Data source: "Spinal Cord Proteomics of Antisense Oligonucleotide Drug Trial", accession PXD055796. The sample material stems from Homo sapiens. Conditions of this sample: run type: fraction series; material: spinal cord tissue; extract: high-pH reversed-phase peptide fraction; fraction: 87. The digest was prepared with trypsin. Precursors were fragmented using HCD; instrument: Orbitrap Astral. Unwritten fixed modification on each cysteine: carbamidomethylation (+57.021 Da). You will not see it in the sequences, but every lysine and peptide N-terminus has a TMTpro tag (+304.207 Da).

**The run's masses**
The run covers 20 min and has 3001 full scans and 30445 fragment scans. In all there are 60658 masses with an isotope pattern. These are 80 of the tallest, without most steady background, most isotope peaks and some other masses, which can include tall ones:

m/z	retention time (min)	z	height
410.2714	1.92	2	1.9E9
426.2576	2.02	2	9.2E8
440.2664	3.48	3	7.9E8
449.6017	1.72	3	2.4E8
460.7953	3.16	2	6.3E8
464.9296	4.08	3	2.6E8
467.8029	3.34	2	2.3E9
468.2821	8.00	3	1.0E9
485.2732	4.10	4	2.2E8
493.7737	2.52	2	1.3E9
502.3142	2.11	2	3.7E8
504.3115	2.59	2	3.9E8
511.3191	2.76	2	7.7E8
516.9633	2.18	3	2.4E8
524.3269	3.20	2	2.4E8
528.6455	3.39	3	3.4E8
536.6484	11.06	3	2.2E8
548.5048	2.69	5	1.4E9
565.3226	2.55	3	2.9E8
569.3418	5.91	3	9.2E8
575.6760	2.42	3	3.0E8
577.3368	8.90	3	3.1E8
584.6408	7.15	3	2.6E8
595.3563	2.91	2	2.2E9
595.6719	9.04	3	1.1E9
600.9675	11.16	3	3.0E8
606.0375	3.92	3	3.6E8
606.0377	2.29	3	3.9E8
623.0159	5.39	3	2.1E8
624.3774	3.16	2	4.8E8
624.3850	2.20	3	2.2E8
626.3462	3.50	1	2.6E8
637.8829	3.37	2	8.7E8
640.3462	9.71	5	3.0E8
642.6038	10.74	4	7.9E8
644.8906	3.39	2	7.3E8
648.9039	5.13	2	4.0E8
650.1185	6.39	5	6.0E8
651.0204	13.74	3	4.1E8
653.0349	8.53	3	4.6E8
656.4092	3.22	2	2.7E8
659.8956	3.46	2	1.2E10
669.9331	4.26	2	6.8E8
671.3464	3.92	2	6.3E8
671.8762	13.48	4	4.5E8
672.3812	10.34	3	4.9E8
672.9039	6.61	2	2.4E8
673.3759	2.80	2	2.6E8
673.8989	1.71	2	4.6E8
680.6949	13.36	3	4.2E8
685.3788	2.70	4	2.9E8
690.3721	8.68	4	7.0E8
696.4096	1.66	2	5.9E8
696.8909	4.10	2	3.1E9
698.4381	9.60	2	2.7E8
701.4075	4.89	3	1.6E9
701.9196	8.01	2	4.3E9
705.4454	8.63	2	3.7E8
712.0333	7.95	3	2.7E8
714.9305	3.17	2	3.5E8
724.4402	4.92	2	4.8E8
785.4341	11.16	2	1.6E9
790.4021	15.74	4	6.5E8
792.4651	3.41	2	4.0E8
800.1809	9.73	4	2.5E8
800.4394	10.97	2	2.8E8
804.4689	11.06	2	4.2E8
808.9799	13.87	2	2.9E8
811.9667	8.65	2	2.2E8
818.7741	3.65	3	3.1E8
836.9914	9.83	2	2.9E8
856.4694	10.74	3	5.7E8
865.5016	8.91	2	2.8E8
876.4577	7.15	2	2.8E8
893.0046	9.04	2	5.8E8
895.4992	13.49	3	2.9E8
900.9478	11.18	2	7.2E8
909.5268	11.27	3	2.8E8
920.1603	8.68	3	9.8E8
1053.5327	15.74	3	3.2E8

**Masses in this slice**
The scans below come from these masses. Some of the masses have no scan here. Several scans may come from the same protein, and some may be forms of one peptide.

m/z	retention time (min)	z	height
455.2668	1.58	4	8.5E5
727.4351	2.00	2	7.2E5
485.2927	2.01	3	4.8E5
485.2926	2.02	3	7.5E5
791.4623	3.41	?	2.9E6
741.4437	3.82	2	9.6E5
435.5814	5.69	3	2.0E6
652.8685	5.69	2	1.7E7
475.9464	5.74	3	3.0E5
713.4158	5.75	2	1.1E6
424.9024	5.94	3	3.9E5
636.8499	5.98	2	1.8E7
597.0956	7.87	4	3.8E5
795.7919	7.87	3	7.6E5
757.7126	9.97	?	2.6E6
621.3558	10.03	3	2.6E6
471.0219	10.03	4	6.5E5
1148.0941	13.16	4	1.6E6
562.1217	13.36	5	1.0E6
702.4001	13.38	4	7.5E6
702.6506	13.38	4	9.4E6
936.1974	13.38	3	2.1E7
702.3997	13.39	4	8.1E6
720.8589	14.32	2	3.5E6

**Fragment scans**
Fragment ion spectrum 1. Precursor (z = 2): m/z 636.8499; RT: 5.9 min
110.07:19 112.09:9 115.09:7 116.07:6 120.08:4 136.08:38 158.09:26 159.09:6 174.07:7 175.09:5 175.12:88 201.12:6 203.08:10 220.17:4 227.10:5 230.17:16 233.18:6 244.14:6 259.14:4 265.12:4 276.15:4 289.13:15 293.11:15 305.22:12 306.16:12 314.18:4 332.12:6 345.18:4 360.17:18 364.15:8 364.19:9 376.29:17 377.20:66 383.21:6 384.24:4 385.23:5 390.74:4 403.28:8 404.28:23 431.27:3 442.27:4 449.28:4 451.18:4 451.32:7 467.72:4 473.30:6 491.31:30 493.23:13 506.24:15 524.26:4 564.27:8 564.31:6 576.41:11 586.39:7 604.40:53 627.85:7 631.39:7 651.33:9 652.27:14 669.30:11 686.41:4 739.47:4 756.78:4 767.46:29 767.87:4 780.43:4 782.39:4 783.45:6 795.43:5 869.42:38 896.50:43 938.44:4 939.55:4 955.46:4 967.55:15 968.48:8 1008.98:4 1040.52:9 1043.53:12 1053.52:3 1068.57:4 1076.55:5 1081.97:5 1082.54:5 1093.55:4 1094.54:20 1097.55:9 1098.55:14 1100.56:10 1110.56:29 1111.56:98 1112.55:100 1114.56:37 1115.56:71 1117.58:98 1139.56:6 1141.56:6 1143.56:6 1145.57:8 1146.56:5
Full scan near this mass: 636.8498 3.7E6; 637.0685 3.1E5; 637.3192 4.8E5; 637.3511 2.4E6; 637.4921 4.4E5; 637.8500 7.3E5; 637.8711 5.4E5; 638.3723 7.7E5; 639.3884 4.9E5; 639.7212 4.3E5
Putative peptide: VSIYEAMR
Reliability: 0.99
Source protein: Plectin (PLEC, Q15149)
Explained peaks:
y1	175.12
y3	377.20
b3	604.40
b5	896.50
immonium Y	136.08
y7	869.42
b2	491.31
b4	767.46
y1-NH3	158.09
b1	404.28
y3-NH3	360.17
a1	376.29
b6	967.55
y2-NH3	289.13
y4	506.24
y5-NH3	652.27
int. SIYE	493.23
whole tag	305.22
y2	306.16
a3	576.41
y5	669.30
immonium R-NH3	112.09
int. SIY	364.19
int. YEA	364.15
precursor-H2O++	627.85
b3-H2O	586.39
int. EAM	332.12
b2-H2O	473.30
a4	739.47
y6	782.39
a6	939.55

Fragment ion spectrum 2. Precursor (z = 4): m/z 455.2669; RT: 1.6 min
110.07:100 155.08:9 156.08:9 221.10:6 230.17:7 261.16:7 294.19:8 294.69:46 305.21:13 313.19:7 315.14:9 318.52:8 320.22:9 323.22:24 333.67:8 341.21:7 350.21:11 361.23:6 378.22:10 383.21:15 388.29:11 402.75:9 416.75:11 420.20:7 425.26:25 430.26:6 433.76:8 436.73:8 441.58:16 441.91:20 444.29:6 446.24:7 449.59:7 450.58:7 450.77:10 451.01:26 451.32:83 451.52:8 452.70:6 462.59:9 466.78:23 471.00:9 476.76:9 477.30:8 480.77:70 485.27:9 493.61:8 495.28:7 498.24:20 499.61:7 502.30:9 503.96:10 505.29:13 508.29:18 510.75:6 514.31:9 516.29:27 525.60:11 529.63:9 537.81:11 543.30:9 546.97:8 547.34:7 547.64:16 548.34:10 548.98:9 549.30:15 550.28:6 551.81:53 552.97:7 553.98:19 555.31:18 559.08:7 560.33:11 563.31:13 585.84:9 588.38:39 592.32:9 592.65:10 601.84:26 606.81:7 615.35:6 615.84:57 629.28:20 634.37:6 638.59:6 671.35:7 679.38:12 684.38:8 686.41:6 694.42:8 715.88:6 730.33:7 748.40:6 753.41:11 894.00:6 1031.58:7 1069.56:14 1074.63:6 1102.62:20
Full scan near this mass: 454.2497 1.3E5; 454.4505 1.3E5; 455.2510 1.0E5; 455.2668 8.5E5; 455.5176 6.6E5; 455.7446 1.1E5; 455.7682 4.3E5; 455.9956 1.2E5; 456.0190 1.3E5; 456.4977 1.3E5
Putative peptide: RLEEQAAQHK
Reliability: 0.99
Source protein: Plectin (PLEC, Q15149)
Explained peaks:
immonium H	110.07
y1	451.32
b5++	480.77
b8++	615.84
b7++	551.81
y2++	294.69
y2	588.38
b6++	516.29
precursor-NH3++++	451.01
b7	1102.62
y7-H2O++	549.30
whole tag	305.21
y9++	679.38
y3-NH3++	350.21
b4++	416.75
precursor-H2O++++	450.77
y6-NH3++	485.27
b7-NH3++	543.30
b6	1031.58
a7	1074.63
b3-NH3	686.41

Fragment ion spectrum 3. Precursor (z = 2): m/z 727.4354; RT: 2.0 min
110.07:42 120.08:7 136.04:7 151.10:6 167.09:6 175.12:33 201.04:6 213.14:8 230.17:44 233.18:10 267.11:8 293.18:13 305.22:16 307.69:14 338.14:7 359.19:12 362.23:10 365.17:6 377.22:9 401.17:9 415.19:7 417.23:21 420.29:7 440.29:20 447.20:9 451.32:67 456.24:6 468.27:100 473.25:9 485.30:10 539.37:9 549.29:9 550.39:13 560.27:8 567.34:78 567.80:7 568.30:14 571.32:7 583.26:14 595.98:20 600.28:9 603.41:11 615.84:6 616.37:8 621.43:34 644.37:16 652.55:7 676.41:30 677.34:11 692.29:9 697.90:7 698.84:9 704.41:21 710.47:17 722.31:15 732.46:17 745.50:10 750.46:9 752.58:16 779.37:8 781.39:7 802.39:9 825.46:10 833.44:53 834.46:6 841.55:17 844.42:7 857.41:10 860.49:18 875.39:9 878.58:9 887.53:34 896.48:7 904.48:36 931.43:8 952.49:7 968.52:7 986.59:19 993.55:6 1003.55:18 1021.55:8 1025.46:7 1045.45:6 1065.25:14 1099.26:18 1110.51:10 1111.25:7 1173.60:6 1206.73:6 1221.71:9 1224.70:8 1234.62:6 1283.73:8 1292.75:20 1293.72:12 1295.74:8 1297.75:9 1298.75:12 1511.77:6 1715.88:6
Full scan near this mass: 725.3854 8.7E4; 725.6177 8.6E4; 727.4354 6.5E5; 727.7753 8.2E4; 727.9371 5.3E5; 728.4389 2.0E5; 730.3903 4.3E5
Putative peptide: YVHEAVK
Reliability: 0.99
Source protein: Plectin (PLEC, Q15149)
Explained peaks:
b1	468.27
b2	567.34
y1	451.32
b4	833.44
immonium H	110.07
b5	904.48
y3	621.43
y5	887.53
a3	676.41
b4++	417.23
b3	704.41
a1	440.29
y6	986.59
b6	1003.55
y4-H2O	732.46
whole tag	305.22
y2	550.39
y3-H2O	603.41
y4	750.46
int. HE	267.11
int. HEA	338.14

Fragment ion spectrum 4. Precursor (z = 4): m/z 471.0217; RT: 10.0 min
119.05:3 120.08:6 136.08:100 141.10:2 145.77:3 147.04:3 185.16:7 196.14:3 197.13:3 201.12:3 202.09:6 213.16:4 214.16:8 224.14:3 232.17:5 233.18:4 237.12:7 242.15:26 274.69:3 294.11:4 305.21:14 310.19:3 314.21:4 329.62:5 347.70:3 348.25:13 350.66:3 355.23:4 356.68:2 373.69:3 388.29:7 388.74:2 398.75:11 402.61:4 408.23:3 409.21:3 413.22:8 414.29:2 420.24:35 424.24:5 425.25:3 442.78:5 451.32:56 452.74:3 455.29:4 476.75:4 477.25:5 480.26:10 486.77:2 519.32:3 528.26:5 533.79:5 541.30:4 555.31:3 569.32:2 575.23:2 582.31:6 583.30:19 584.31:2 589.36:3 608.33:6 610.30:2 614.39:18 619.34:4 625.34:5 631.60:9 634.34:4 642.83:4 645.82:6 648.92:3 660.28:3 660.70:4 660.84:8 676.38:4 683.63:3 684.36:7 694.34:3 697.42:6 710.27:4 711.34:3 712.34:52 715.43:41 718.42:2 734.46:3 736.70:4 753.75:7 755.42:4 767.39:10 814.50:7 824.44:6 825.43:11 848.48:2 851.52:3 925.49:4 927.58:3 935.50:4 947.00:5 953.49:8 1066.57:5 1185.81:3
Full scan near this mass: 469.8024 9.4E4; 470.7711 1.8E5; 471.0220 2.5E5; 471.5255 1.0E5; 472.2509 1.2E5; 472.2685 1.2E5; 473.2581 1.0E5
Putative peptide: DYELQLVTYK via the M+1 peak
Reliability: 0.99
Source protein: Plectin (PLEC, Q15149)
Explained peaks:
immonium Y	136.08
y1	451.32
b3	712.34
y3	715.43
b1	420.24
int. LQ	242.15
b2	583.30
y2	614.39
whole tag	305.21
b4	825.43
y4-H2O++	398.75
b5	953.49
int. LQ-CO	214.16
y4	814.50
a3	684.36
int. LV-CO	185.16
y3-H2O	697.42
b6	1066.57
a5	925.49
int. LVT	314.21
y5-H2O++	455.29
int. LV	213.16
int. LQL	355.23
y5	927.58
int. VT	201.12
b3-H2O	694.34
a2	555.31
y6-H2O++	519.32

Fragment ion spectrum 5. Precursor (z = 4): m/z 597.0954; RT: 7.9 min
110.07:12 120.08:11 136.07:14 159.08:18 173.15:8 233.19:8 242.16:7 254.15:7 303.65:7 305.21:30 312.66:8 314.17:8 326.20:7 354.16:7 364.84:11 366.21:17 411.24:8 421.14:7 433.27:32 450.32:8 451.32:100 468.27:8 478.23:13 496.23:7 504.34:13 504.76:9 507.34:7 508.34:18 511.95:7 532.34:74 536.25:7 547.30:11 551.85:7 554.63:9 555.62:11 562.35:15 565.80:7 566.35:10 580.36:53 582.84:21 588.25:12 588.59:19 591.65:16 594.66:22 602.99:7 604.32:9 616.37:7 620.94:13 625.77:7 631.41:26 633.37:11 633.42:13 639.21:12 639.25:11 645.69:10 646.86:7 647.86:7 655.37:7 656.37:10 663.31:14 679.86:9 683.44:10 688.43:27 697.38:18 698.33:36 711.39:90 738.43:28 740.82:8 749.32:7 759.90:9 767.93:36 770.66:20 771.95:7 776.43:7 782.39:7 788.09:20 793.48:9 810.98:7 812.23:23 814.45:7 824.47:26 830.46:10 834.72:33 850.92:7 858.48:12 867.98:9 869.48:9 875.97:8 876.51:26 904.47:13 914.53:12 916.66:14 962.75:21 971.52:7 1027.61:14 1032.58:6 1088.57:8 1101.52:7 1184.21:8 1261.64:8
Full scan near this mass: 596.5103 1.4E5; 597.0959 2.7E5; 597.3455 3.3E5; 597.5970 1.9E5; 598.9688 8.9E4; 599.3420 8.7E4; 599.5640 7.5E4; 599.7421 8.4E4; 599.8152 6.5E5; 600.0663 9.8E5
Putative peptide: AGVVGPELHEQLLSAEK
Reliability: 0.99
Source protein: Plectin (PLEC, Q15149)
Explained peaks:
y1	451.32
b11++	711.39
b3	532.34
y2	580.36
b12++	767.93
b2	433.27
whole tag	305.21
y4	738.43
b5	688.43
b13++	824.47
b4	631.41
b9++	582.84
y2-H2O	562.35
b8	1027.61
a3	504.34
immonium H	110.07
b7	914.53
b14++	867.98
y3++	326.20
int. VGP	254.15

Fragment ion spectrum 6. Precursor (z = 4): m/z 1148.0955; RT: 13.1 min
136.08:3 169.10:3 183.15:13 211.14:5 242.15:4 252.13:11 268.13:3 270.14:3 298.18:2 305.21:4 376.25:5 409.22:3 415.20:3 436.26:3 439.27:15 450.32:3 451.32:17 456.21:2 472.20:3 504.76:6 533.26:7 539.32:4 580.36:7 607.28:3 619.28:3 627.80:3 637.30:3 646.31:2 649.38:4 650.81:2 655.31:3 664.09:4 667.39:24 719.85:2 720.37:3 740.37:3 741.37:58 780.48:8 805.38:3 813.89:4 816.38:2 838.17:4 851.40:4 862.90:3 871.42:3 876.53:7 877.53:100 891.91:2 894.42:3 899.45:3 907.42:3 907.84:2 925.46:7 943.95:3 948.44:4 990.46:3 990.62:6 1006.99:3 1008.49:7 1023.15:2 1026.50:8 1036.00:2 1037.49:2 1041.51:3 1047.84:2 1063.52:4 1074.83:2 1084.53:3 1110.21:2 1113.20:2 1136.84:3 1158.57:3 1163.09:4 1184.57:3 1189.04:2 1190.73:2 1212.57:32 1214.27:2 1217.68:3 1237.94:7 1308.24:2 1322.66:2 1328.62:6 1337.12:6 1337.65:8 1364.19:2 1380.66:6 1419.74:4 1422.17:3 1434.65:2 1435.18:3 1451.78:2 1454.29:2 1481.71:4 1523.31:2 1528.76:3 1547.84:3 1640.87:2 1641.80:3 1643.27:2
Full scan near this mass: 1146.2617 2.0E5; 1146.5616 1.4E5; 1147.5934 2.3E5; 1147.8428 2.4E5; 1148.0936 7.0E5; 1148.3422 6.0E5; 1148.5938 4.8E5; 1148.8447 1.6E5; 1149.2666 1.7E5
Putative peptide: AYSDPSTGEPATYGELQ[Deamidated]QRCRPDQLTGLSLLPLSEK via the M+2 peak
Reliability: 0.35
Competing matches: AYSDPSTGEPATYGELQQ[Deamidated]RCRPDQLTGLSLLPLSEK via the M+2 peak (prob. 0.35); AYSDPSTGEPATYGELQQRCRPDQLTGLSLLPLSEK via the M+3 peak (prob. 0.10); AYSDPSTGEPATYGELQQRCRPDQ[Deamidated]LTGLSLLPLSEK via the M+2 peak (prob. 0.05)
Either deamidation, or the instrument picked a heavier isotope.
Source protein: Plectin (PLEC, Q15149)
Explained peaks (top candidate):
y5	877.53
b4	741.37
b9	1212.57
y3	667.39
y1	451.32
y5++	439.27
int. LP-CO	183.15
int. PAT-H2O	252.13
y4	780.48
b7	1026.50
b6	925.46
y2	580.36
b7-H2O	1008.49
b11	1380.66
y6	990.62
b21++	1337.12
b21-NH3++	1328.62
b1	376.25
int. LP	211.14
b2	539.32
int. QL	242.15
y3-H2O	649.38
b12	1481.71
whole tag	305.21
a9	1184.57
immonium Y	136.08
int. PSTGE	472.20
int. PAT	270.14
b23-NH3++	1434.65
int. PLS	298.18
y8	1190.73

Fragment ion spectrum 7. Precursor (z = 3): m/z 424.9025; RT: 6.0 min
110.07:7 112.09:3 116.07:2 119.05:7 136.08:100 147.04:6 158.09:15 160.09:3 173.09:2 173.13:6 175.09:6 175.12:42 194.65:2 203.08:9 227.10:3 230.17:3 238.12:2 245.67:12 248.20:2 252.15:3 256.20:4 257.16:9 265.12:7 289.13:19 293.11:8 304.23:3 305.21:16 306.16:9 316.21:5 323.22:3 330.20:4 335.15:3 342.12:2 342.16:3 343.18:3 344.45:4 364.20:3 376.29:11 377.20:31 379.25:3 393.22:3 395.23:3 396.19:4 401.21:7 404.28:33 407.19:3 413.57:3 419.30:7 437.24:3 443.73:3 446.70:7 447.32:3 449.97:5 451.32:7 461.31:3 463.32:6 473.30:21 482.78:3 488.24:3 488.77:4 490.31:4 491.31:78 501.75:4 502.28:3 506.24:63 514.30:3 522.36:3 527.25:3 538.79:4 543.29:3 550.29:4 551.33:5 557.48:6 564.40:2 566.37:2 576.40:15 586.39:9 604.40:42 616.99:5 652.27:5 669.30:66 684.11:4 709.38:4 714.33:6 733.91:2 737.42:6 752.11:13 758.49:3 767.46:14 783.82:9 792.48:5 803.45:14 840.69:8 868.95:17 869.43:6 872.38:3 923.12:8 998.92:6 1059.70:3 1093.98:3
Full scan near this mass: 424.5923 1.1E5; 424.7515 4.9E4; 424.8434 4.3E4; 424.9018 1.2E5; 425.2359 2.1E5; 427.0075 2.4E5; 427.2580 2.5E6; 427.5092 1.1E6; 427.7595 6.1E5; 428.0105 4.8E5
The same neutral mass as scan 1, in a different charge state and at about the same time. The peaks in common include scan 1's b2, b3, b4, y1, y2, y3, y4 and y5.
Putative peptide: VSIYEAMR
Reliability: 0.99
Source protein: Plectin (PLEC, Q15149)
Explained peaks:
immonium Y	136.08
b2	491.31
y5	669.30
y4	506.24
y1	175.12
b3	604.40
b1	404.28
y3	377.20
b2-H2O	473.30
y2-NH3	289.13
whole tag	305.21
y1-NH3	158.09
a3	576.40
b4	767.46
a1	376.29
int. AM	203.08
y2	306.16
b3-H2O	586.39
int. YE	293.11
int. YE-CO	265.12
a2	463.32
int. AM-CO	175.09
y5-NH3	652.27
y5++	335.15
immonium R-NH3	112.09

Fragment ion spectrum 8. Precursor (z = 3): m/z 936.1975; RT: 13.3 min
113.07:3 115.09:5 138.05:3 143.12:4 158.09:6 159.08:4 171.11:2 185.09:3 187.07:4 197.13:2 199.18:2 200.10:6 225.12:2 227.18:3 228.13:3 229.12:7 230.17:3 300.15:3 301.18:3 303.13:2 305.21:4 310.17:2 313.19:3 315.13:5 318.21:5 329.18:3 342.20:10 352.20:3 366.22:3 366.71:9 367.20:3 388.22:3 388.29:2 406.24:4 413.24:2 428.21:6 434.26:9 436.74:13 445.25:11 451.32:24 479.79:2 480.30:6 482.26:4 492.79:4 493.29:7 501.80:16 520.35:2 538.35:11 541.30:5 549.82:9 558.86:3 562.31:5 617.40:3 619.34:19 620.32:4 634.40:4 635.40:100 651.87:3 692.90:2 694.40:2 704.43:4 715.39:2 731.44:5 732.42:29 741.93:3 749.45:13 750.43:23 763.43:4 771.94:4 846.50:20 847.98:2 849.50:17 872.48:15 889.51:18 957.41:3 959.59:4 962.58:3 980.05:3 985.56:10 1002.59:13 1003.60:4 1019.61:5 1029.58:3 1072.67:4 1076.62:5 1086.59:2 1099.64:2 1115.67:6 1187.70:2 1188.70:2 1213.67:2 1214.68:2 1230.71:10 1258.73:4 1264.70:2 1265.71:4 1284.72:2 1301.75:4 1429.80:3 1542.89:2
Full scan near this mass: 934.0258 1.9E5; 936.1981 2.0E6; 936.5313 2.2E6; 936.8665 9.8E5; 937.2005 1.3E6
Putative peptide: EQGLR[Deamidated]LLDAQLSTGGIVDPSK
Reliability: 0.90
Source protein: Plectin (PLEC, Q15149)
Explained peaks:
y3	635.40
b4	732.42
y1	451.32
y4	750.43
b3	619.34
b5	889.51
y5	849.50
b6++	501.80
b5-NH3	872.48
b6	1002.59
b5-NH3++	436.74
b5++	445.25
y2	538.35
b6-NH3	985.56
b8	1230.71
int. LLD	342.20
y4-H2O++	366.71
b1	434.26
b7-NH3++	549.82
b6-NH3++	493.29
int. LD	229.12
int. LDAQ	428.21
b7	1115.67
int. AQ	200.10
y7	1019.61
b2	562.31
int. DAQ	315.13
y8	1076.62
y3++	318.21
int. TG	159.08
int. DA	187.07
a4	704.43
b11++	771.94
b9	1301.75
b11-NH3++	763.43
b6-H2O++	492.79
int. GL-CO	143.12
whole tag	305.21
y6	962.58
int. LL	227.18
int. QLS	329.18
y3-H2O	617.40
int. LDA	300.15
int. PS	185.09
y4-NH3++	367.20
int. GGI	228.13
int. AQL	313.19
b10	1429.80
y17-NH3++	1029.58
b9-NH3	1284.72
b18++	1086.59
b10++	715.39
int. LL-CO	199.18
int. GL	171.11
b8-NH3 M+1	1214.68
b8-NH3	1213.67
int. LLDA	413.24
y2-H2O	520.35
int. STGG	303.13
y10	1264.70
b11	1542.89

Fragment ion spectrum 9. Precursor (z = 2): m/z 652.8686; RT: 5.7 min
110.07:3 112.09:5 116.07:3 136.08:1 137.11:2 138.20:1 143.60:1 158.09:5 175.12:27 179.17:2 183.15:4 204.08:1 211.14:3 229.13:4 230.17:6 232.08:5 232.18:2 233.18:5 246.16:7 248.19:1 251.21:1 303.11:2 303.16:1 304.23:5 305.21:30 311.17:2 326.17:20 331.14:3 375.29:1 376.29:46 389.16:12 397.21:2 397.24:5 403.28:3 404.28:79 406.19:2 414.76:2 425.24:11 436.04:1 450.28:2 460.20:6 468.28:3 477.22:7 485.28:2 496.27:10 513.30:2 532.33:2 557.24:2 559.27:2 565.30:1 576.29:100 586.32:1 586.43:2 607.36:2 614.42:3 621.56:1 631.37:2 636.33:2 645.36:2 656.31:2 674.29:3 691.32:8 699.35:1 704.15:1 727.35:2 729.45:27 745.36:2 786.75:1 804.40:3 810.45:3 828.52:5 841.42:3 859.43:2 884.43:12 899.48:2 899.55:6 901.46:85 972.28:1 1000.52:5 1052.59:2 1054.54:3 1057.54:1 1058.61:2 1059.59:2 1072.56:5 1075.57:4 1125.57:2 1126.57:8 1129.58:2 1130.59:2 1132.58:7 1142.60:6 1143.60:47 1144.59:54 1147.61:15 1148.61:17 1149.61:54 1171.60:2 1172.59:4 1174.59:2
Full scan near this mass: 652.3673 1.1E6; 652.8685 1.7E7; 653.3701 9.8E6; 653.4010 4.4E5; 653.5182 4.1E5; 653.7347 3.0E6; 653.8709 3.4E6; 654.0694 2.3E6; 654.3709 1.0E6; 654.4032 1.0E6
Putative peptide: VPLDVACAR
Reliability: 0.99
Source protein: Plectin (PLEC, Q15149)
Explained peaks:
y5	576.29
y8	901.46
b1	404.28
a1	376.29
whole tag	305.21
y1	175.12
b4	729.45
int. PLD	326.17
y3-NH3	389.16
y8-NH3	884.43
int. PLDV	425.24
int. PLDVA	496.27
y6	691.32
y2	246.16
y4	477.22
y4-NH3	460.20
b6	899.55
immonium R-NH3	112.09
int. AC	232.08
y1-NH3	158.09
b5	828.52
y2-NH3	229.13
int. PL-CO	183.15
int. VAC	331.14
int. PL	211.14
y7	804.40
y6-NH3	674.29
b3	614.42
y3	406.19
b7	1059.59
y5-NH3	559.27
int. PLDVAC	656.31
int. ACA	303.11
a3	586.43
int. AC-CO	204.08

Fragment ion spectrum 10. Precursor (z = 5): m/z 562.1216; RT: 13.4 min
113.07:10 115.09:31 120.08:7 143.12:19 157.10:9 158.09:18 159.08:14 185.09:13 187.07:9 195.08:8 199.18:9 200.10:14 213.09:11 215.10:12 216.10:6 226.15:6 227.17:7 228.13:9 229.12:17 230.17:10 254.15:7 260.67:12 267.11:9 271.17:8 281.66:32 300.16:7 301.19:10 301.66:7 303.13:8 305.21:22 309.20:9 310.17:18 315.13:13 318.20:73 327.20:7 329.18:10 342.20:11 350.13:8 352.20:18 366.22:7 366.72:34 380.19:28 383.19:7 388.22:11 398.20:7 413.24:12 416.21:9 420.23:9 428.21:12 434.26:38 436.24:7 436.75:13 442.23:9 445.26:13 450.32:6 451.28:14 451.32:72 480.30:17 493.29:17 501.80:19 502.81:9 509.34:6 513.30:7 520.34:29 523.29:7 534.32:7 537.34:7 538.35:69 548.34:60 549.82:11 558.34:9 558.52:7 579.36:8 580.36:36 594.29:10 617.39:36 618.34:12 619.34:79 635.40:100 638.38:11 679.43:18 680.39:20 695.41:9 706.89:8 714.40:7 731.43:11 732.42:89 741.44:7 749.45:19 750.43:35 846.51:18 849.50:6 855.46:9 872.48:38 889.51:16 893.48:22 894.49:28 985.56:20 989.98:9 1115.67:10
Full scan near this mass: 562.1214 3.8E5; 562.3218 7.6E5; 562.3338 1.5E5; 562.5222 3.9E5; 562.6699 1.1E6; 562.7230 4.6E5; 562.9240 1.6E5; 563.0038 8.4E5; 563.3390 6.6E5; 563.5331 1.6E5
The same neutral mass as scan 8, at another charge and at about the same time. Shared peaks include that scan's b6++, b7, y1, y2, y3, y3++, y4 and y5.
Putative peptide: EQGLR[Deamidated]LLDAQLSTGGIVDPSK
Reliability: 0.90
Source protein: Plectin (PLEC, Q15149)
Explained peaks:
y3	635.40
b4	732.42
b3	619.34
y3++	318.20
y1	451.32
y2	538.35
b1	434.26
b5-NH3	872.48
y3-H2O	617.39
y4	750.43
y4-H2O++	366.72
y2-H2O	520.34
b14++	894.49
whole tag	305.21
y11-H2O++	680.39
b6-NH3	985.56
b6++	501.80
int. LD	229.12
b6-NH3++	493.29
b5	889.51
int. TG	159.08
int. AQ	200.10
int. DAQ	315.13
b5++	445.26
int. PS	185.09
b5-NH3++	436.75
int. LLDA	413.24
int. VD	215.10
int. LDAQ	428.21
y2-H2O++	260.67
int. LLD	342.20
b7-NH3++	549.82
int. DP	213.09
int. QLS	329.18
b7	1115.67
b7++	558.34
int. LL-CO	199.18
int. GGI	228.13
y3-H2O++	309.20
int. PS-CO	157.10
int. DA	187.07
b10-NH3++	706.89
int. STGG	303.13
int. LR[Deamidated]	271.17
int. LL	227.17
precursor-H2O^5	558.52
a2	534.32
int. GGIV	327.20
b4-H2O	714.40
int. LDA	300.16
int. TGG	216.10
y5	849.50

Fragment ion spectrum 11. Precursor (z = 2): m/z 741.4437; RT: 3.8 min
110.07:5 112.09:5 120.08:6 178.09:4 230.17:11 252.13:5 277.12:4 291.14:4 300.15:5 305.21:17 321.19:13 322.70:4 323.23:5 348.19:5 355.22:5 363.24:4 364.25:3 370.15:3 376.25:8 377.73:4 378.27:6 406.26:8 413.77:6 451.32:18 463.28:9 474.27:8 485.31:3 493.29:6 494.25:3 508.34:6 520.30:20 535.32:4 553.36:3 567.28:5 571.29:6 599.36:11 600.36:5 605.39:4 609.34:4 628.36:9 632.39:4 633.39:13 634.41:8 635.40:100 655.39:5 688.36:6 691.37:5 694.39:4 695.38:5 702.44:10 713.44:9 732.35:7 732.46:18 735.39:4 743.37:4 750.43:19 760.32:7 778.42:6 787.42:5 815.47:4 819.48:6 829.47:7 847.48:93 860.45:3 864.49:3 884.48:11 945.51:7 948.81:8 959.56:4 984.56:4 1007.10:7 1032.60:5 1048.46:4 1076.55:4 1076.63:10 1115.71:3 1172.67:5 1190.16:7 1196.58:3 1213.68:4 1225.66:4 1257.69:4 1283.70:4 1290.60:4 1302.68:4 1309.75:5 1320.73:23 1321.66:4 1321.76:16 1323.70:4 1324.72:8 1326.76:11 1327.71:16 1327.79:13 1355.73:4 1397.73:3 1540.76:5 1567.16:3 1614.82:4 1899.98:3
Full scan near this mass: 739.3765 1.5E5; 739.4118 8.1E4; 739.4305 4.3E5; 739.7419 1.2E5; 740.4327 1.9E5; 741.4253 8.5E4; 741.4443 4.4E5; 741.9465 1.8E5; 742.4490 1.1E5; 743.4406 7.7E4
Relative to scan 8, the neutral mass is about 1324.70 Da lighter. Shared peaks include scan 8's y1, y3, y4 and y8.
Putative peptide: TGGIVDPSK
Reliability: 0.99
Source protein: Plectin (PLEC, Q15149)
Explained peaks:
y3	635.40
b6	847.48
b3	520.30
y4	750.43
y1	451.32
b5	732.46
whole tag	305.21
b4	633.39
y8	1076.63
b2	463.28
b1	406.26
b6-H2O	829.47
a1	378.27
a6	819.48
a4	605.39

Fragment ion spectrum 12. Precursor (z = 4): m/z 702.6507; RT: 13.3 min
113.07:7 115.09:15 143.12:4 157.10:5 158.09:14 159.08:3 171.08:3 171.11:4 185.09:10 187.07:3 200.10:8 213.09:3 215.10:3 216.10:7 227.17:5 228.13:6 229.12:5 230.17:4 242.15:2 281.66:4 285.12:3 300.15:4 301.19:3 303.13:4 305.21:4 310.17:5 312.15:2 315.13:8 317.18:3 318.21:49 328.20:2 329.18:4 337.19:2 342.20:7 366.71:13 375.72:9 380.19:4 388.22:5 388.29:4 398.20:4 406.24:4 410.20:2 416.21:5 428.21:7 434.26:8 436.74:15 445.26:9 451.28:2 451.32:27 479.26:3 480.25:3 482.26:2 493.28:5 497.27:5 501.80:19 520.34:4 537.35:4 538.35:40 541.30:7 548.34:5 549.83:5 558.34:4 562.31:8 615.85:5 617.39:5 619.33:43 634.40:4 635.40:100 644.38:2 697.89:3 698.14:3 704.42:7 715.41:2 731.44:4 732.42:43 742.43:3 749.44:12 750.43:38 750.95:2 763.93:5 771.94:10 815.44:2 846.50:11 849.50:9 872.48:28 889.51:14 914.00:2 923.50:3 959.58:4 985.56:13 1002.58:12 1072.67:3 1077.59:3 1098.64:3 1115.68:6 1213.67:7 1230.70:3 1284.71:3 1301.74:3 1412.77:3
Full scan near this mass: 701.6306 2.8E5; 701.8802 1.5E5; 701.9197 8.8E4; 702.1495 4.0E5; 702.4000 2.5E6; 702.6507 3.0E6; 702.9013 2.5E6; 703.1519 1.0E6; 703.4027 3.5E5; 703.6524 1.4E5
Putative peptide: EQ[Deamidated]GLRLLDAQLSTGGIVDPSK via the M+1 peak
Reliability: 0.90
Source protein: Plectin (PLEC, Q15149)
Explained peaks:
y3	635.40
y3++	318.21
y4-H2O	732.42
y2	538.35
y4	750.43
b5-NH3	872.48
y1	451.32
b6++	501.80
b5-NH3++	436.74
b5	889.51
y4-H2O++	366.71
b6-NH3	985.56
b6	1002.58
int. PS	185.09
b11++	771.94
y5	849.50
b5++	445.26
y4++	375.72
int. AQ	200.10
b1	434.26
int. DAQ	315.13
int. TGG	216.10
int. LDAQ	428.21
b8-NH3	1213.67
int. LLD	342.20
b7	1115.68
int. GGI	228.13
b8++	615.85
int. LL	227.17
int. PS-CO	157.10
b7-NH3++	549.83
b6-NH3++	493.28
y3-H2O	617.39
int. LD	229.12
whole tag	305.21
int. Q[Deamidated]GL	300.15
int. GL-CO	143.12
int. STGG	303.13
y2-H2O	520.34
int. QLS	329.18
b7++	558.34
int. GL	171.11
precursor-H2O++++	697.89
int. Q[Deamidated]G	187.07
int. DP	213.09
b8	1230.70
b18-H2O++	1077.59
b7-NH3	1098.64
int. TG	159.08
b9-NH3	1284.71
b10-NH3	1412.77
precursor-NH3++++	698.14
b9	1301.74
int. VD	215.10
int. QL	242.15
int. VDP	312.15
b10++	715.41
b15-H2O++	914.00

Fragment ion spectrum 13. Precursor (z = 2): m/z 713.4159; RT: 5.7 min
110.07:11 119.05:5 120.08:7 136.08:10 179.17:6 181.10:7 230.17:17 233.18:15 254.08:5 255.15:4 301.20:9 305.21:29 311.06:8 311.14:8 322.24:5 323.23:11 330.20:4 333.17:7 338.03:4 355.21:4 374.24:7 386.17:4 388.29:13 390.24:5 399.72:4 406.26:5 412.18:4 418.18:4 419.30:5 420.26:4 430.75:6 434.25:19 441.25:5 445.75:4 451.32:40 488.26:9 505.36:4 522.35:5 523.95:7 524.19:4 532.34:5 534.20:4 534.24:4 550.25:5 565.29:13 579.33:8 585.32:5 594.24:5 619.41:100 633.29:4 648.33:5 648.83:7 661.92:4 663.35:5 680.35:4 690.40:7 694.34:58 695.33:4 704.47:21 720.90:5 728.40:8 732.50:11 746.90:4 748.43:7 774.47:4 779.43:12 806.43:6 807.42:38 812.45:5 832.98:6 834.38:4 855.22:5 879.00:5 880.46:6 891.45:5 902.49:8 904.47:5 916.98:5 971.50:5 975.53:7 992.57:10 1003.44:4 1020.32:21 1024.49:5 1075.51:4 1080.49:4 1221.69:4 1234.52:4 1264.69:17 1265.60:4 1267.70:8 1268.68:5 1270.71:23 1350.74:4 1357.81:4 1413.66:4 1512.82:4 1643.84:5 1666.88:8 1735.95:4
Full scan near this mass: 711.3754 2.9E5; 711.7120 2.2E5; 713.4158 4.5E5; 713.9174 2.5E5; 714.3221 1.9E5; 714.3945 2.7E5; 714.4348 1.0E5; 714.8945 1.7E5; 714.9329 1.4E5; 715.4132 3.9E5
Putative peptide: EMELPAK
Reliability: 0.99
Source protein: Plectin (PLEC, Q15149)
Explained peaks:
y3	619.41
b3	694.34
y1	451.32
b4	807.42
whole tag	305.21
b1	434.25
b2	565.29
a4	779.43
y4	732.50
y6	992.57
b5	904.47
a1	406.26
y2	522.35

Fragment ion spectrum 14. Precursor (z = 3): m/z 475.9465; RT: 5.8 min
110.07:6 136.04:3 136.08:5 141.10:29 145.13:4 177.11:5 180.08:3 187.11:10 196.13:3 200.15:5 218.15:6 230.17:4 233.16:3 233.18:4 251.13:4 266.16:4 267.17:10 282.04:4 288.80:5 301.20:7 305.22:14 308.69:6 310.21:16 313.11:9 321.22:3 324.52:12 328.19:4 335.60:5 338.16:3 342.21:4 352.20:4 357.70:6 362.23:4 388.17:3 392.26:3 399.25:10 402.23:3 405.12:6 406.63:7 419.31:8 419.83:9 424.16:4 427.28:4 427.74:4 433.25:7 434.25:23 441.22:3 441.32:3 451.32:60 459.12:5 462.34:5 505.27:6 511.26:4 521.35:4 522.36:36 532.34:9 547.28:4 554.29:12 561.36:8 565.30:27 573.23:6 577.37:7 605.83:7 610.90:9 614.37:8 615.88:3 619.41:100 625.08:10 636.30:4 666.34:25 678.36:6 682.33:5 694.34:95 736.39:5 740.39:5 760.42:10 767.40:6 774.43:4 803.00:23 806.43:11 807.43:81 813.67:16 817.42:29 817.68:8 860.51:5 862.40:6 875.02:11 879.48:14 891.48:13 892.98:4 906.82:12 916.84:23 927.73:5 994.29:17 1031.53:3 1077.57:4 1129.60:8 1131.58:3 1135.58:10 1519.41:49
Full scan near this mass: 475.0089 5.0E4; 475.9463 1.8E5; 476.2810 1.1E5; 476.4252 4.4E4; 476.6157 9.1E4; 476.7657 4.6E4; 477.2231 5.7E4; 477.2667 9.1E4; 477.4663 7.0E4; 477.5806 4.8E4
Same neutral mass as scan 13, in a different charge state and at about the same time. Recurring here: that scan's b1, b2, b3, b4, y1, y2 and y3.
Putative peptide: EMELPAK
Reliability: 0.98
Source protein: Plectin (PLEC, Q15149)
Explained peaks:
y3	619.41
b3	694.34
b4	807.43
y1	451.32
y2	522.36
b2	565.30
a3	666.34
b1	434.25
y3++	310.21
b2-H2O	547.28

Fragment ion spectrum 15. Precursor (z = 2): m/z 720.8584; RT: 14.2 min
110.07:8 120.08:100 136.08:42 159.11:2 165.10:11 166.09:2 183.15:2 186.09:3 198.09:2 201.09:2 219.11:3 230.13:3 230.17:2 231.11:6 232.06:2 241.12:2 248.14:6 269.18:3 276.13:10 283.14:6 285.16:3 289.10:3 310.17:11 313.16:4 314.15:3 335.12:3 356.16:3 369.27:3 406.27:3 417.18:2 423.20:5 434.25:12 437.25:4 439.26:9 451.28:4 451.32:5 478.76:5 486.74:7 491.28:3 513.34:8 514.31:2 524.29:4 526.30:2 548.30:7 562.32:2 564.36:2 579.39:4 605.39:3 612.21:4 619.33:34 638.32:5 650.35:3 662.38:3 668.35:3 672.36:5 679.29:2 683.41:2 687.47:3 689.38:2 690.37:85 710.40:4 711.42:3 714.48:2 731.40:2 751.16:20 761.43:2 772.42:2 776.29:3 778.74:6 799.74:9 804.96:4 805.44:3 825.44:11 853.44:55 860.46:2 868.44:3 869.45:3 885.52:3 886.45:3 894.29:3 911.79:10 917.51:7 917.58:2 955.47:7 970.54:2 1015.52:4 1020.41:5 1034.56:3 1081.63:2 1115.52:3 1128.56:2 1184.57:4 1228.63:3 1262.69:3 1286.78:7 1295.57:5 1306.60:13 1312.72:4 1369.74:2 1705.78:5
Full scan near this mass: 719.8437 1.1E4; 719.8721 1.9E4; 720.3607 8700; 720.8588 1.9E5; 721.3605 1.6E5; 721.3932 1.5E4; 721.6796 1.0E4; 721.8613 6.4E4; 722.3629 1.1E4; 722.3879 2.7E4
Putative peptide: ENAAYFQFF
Reliability: 0.95
Source protein: Plectin (PLEC, Q15149) (or a close relative)
Explained peaks:
immonium F	120.08
b4	690.37
b5	853.44
immonium Y	136.08
b3	619.33
b1	434.25
a5	825.44
int. FQ	276.13
b2	548.30
int. FQ-CO	248.14
b4-H2O	672.36
y3-H2O	423.20
y2	313.16
a1	406.27
b7	1128.56

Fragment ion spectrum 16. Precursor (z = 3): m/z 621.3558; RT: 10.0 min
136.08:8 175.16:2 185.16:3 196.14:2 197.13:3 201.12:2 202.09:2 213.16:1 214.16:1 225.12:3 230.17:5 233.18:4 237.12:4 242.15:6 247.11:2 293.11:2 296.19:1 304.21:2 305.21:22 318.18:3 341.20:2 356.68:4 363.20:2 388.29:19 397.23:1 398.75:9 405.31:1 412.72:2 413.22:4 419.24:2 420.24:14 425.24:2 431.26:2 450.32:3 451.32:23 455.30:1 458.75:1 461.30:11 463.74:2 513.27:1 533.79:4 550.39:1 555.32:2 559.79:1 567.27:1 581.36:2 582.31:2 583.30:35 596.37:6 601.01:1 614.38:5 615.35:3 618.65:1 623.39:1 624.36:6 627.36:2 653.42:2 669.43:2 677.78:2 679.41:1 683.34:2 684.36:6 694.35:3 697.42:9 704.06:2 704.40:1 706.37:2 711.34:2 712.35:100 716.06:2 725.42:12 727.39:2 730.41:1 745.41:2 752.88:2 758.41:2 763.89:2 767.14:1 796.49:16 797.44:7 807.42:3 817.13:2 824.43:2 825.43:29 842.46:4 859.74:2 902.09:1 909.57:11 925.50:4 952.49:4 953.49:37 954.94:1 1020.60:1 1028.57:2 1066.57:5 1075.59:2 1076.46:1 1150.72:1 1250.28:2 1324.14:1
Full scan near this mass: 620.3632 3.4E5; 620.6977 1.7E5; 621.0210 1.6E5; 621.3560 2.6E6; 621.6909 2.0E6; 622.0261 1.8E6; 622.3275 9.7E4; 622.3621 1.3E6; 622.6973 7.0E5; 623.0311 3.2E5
Putative peptide: DYELQLVT[Dehydrated]YK
Reliability: 0.90
Source protein: Plectin (PLEC, Q15149)
Explained peaks:
b3	712.35
b5	953.49
b2	583.30
b4	825.43
y1	451.32
whole tag	305.21
y4	796.49
b1	420.24
y5	909.57
y4++	398.75
y3	697.42
immonium Y	136.08
a4	797.44
a3	684.36
int. LQ	242.15
y2-H2O	596.37
b6	1066.57
y2	614.38
a5	925.50
precursor-H2O+++	615.35
b4-H2O	807.42
int. LV-CO	185.16
int. YE	293.11
int. T[Dehydrated]Y	247.11
y5++	455.30
int. LV	213.16
y6-NH3	1020.60
int. LVT[Dehydrated]	296.19
y7	1150.72
y3-H2O	679.41
int. LQ-CO	214.16

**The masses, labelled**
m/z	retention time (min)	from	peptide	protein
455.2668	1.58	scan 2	RLEEQAAQHK	PLEC
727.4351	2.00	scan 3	YVHEAVK	PLEC
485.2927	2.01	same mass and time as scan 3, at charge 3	YVHEAVK	PLEC
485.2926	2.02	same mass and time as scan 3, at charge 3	YVHEAVK	PLEC
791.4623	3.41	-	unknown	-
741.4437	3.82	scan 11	TGGIVDPSK	PLEC
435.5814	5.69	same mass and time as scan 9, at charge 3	VPLDVACAR	PLEC
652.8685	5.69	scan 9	VPLDVACAR	PLEC
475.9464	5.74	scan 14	EMELPAK	PLEC
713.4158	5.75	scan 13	EMELPAK	PLEC
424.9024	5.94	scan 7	VSIYEAMR	PLEC
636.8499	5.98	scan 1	VSIYEAMR	PLEC
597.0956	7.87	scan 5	AGVVGPELHEQLLSAEK	PLEC
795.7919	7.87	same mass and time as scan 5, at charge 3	AGVVGPELHEQLLSAEK	PLEC
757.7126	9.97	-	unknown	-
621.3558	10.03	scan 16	DYELQLVT[Dehydrated]YK	PLEC
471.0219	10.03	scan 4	DYELQLVTYK via the M+1 peak	PLEC
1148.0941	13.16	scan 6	AYSDPSTGEPATYGELQ[Deamidated]QRCRPDQLTGLSLLPLSEK via the M+2 peak (uncertain)	PLEC
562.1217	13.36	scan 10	EQGLR[Deamidated]LLDAQLSTGGIVDPSK	PLEC
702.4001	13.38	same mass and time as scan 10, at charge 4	EQGLR[Deamidated]LLDAQLSTGGIVDPSK	PLEC
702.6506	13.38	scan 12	EQ[Deamidated]GLRLLDAQLSTGGIVDPSK via the M+1 peak	PLEC
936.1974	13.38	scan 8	EQGLR[Deamidated]LLDAQLSTGGIVDPSK	PLEC
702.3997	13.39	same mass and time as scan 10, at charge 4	EQGLR[Deamidated]LLDAQLSTGGIVDPSK	PLEC
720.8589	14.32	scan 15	ENAAYFQFF	PLEC (or a close relative)

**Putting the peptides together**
- Scans 1, 2, 3, 4, 5, 6, 7, 8, 9, 10, 11, 12, 13, 14, 15 and 16: 11 peptides of Plectin (PLEC, Q15149). These scans cover residues 463-469, 857-865, 1418-1427, 2016-2025, 3265-3285, 3289-3297, 3317-3352, 3506-3513 and 3545-3568 of its 4684 residues. 1 of the peptides could also come from a close relative.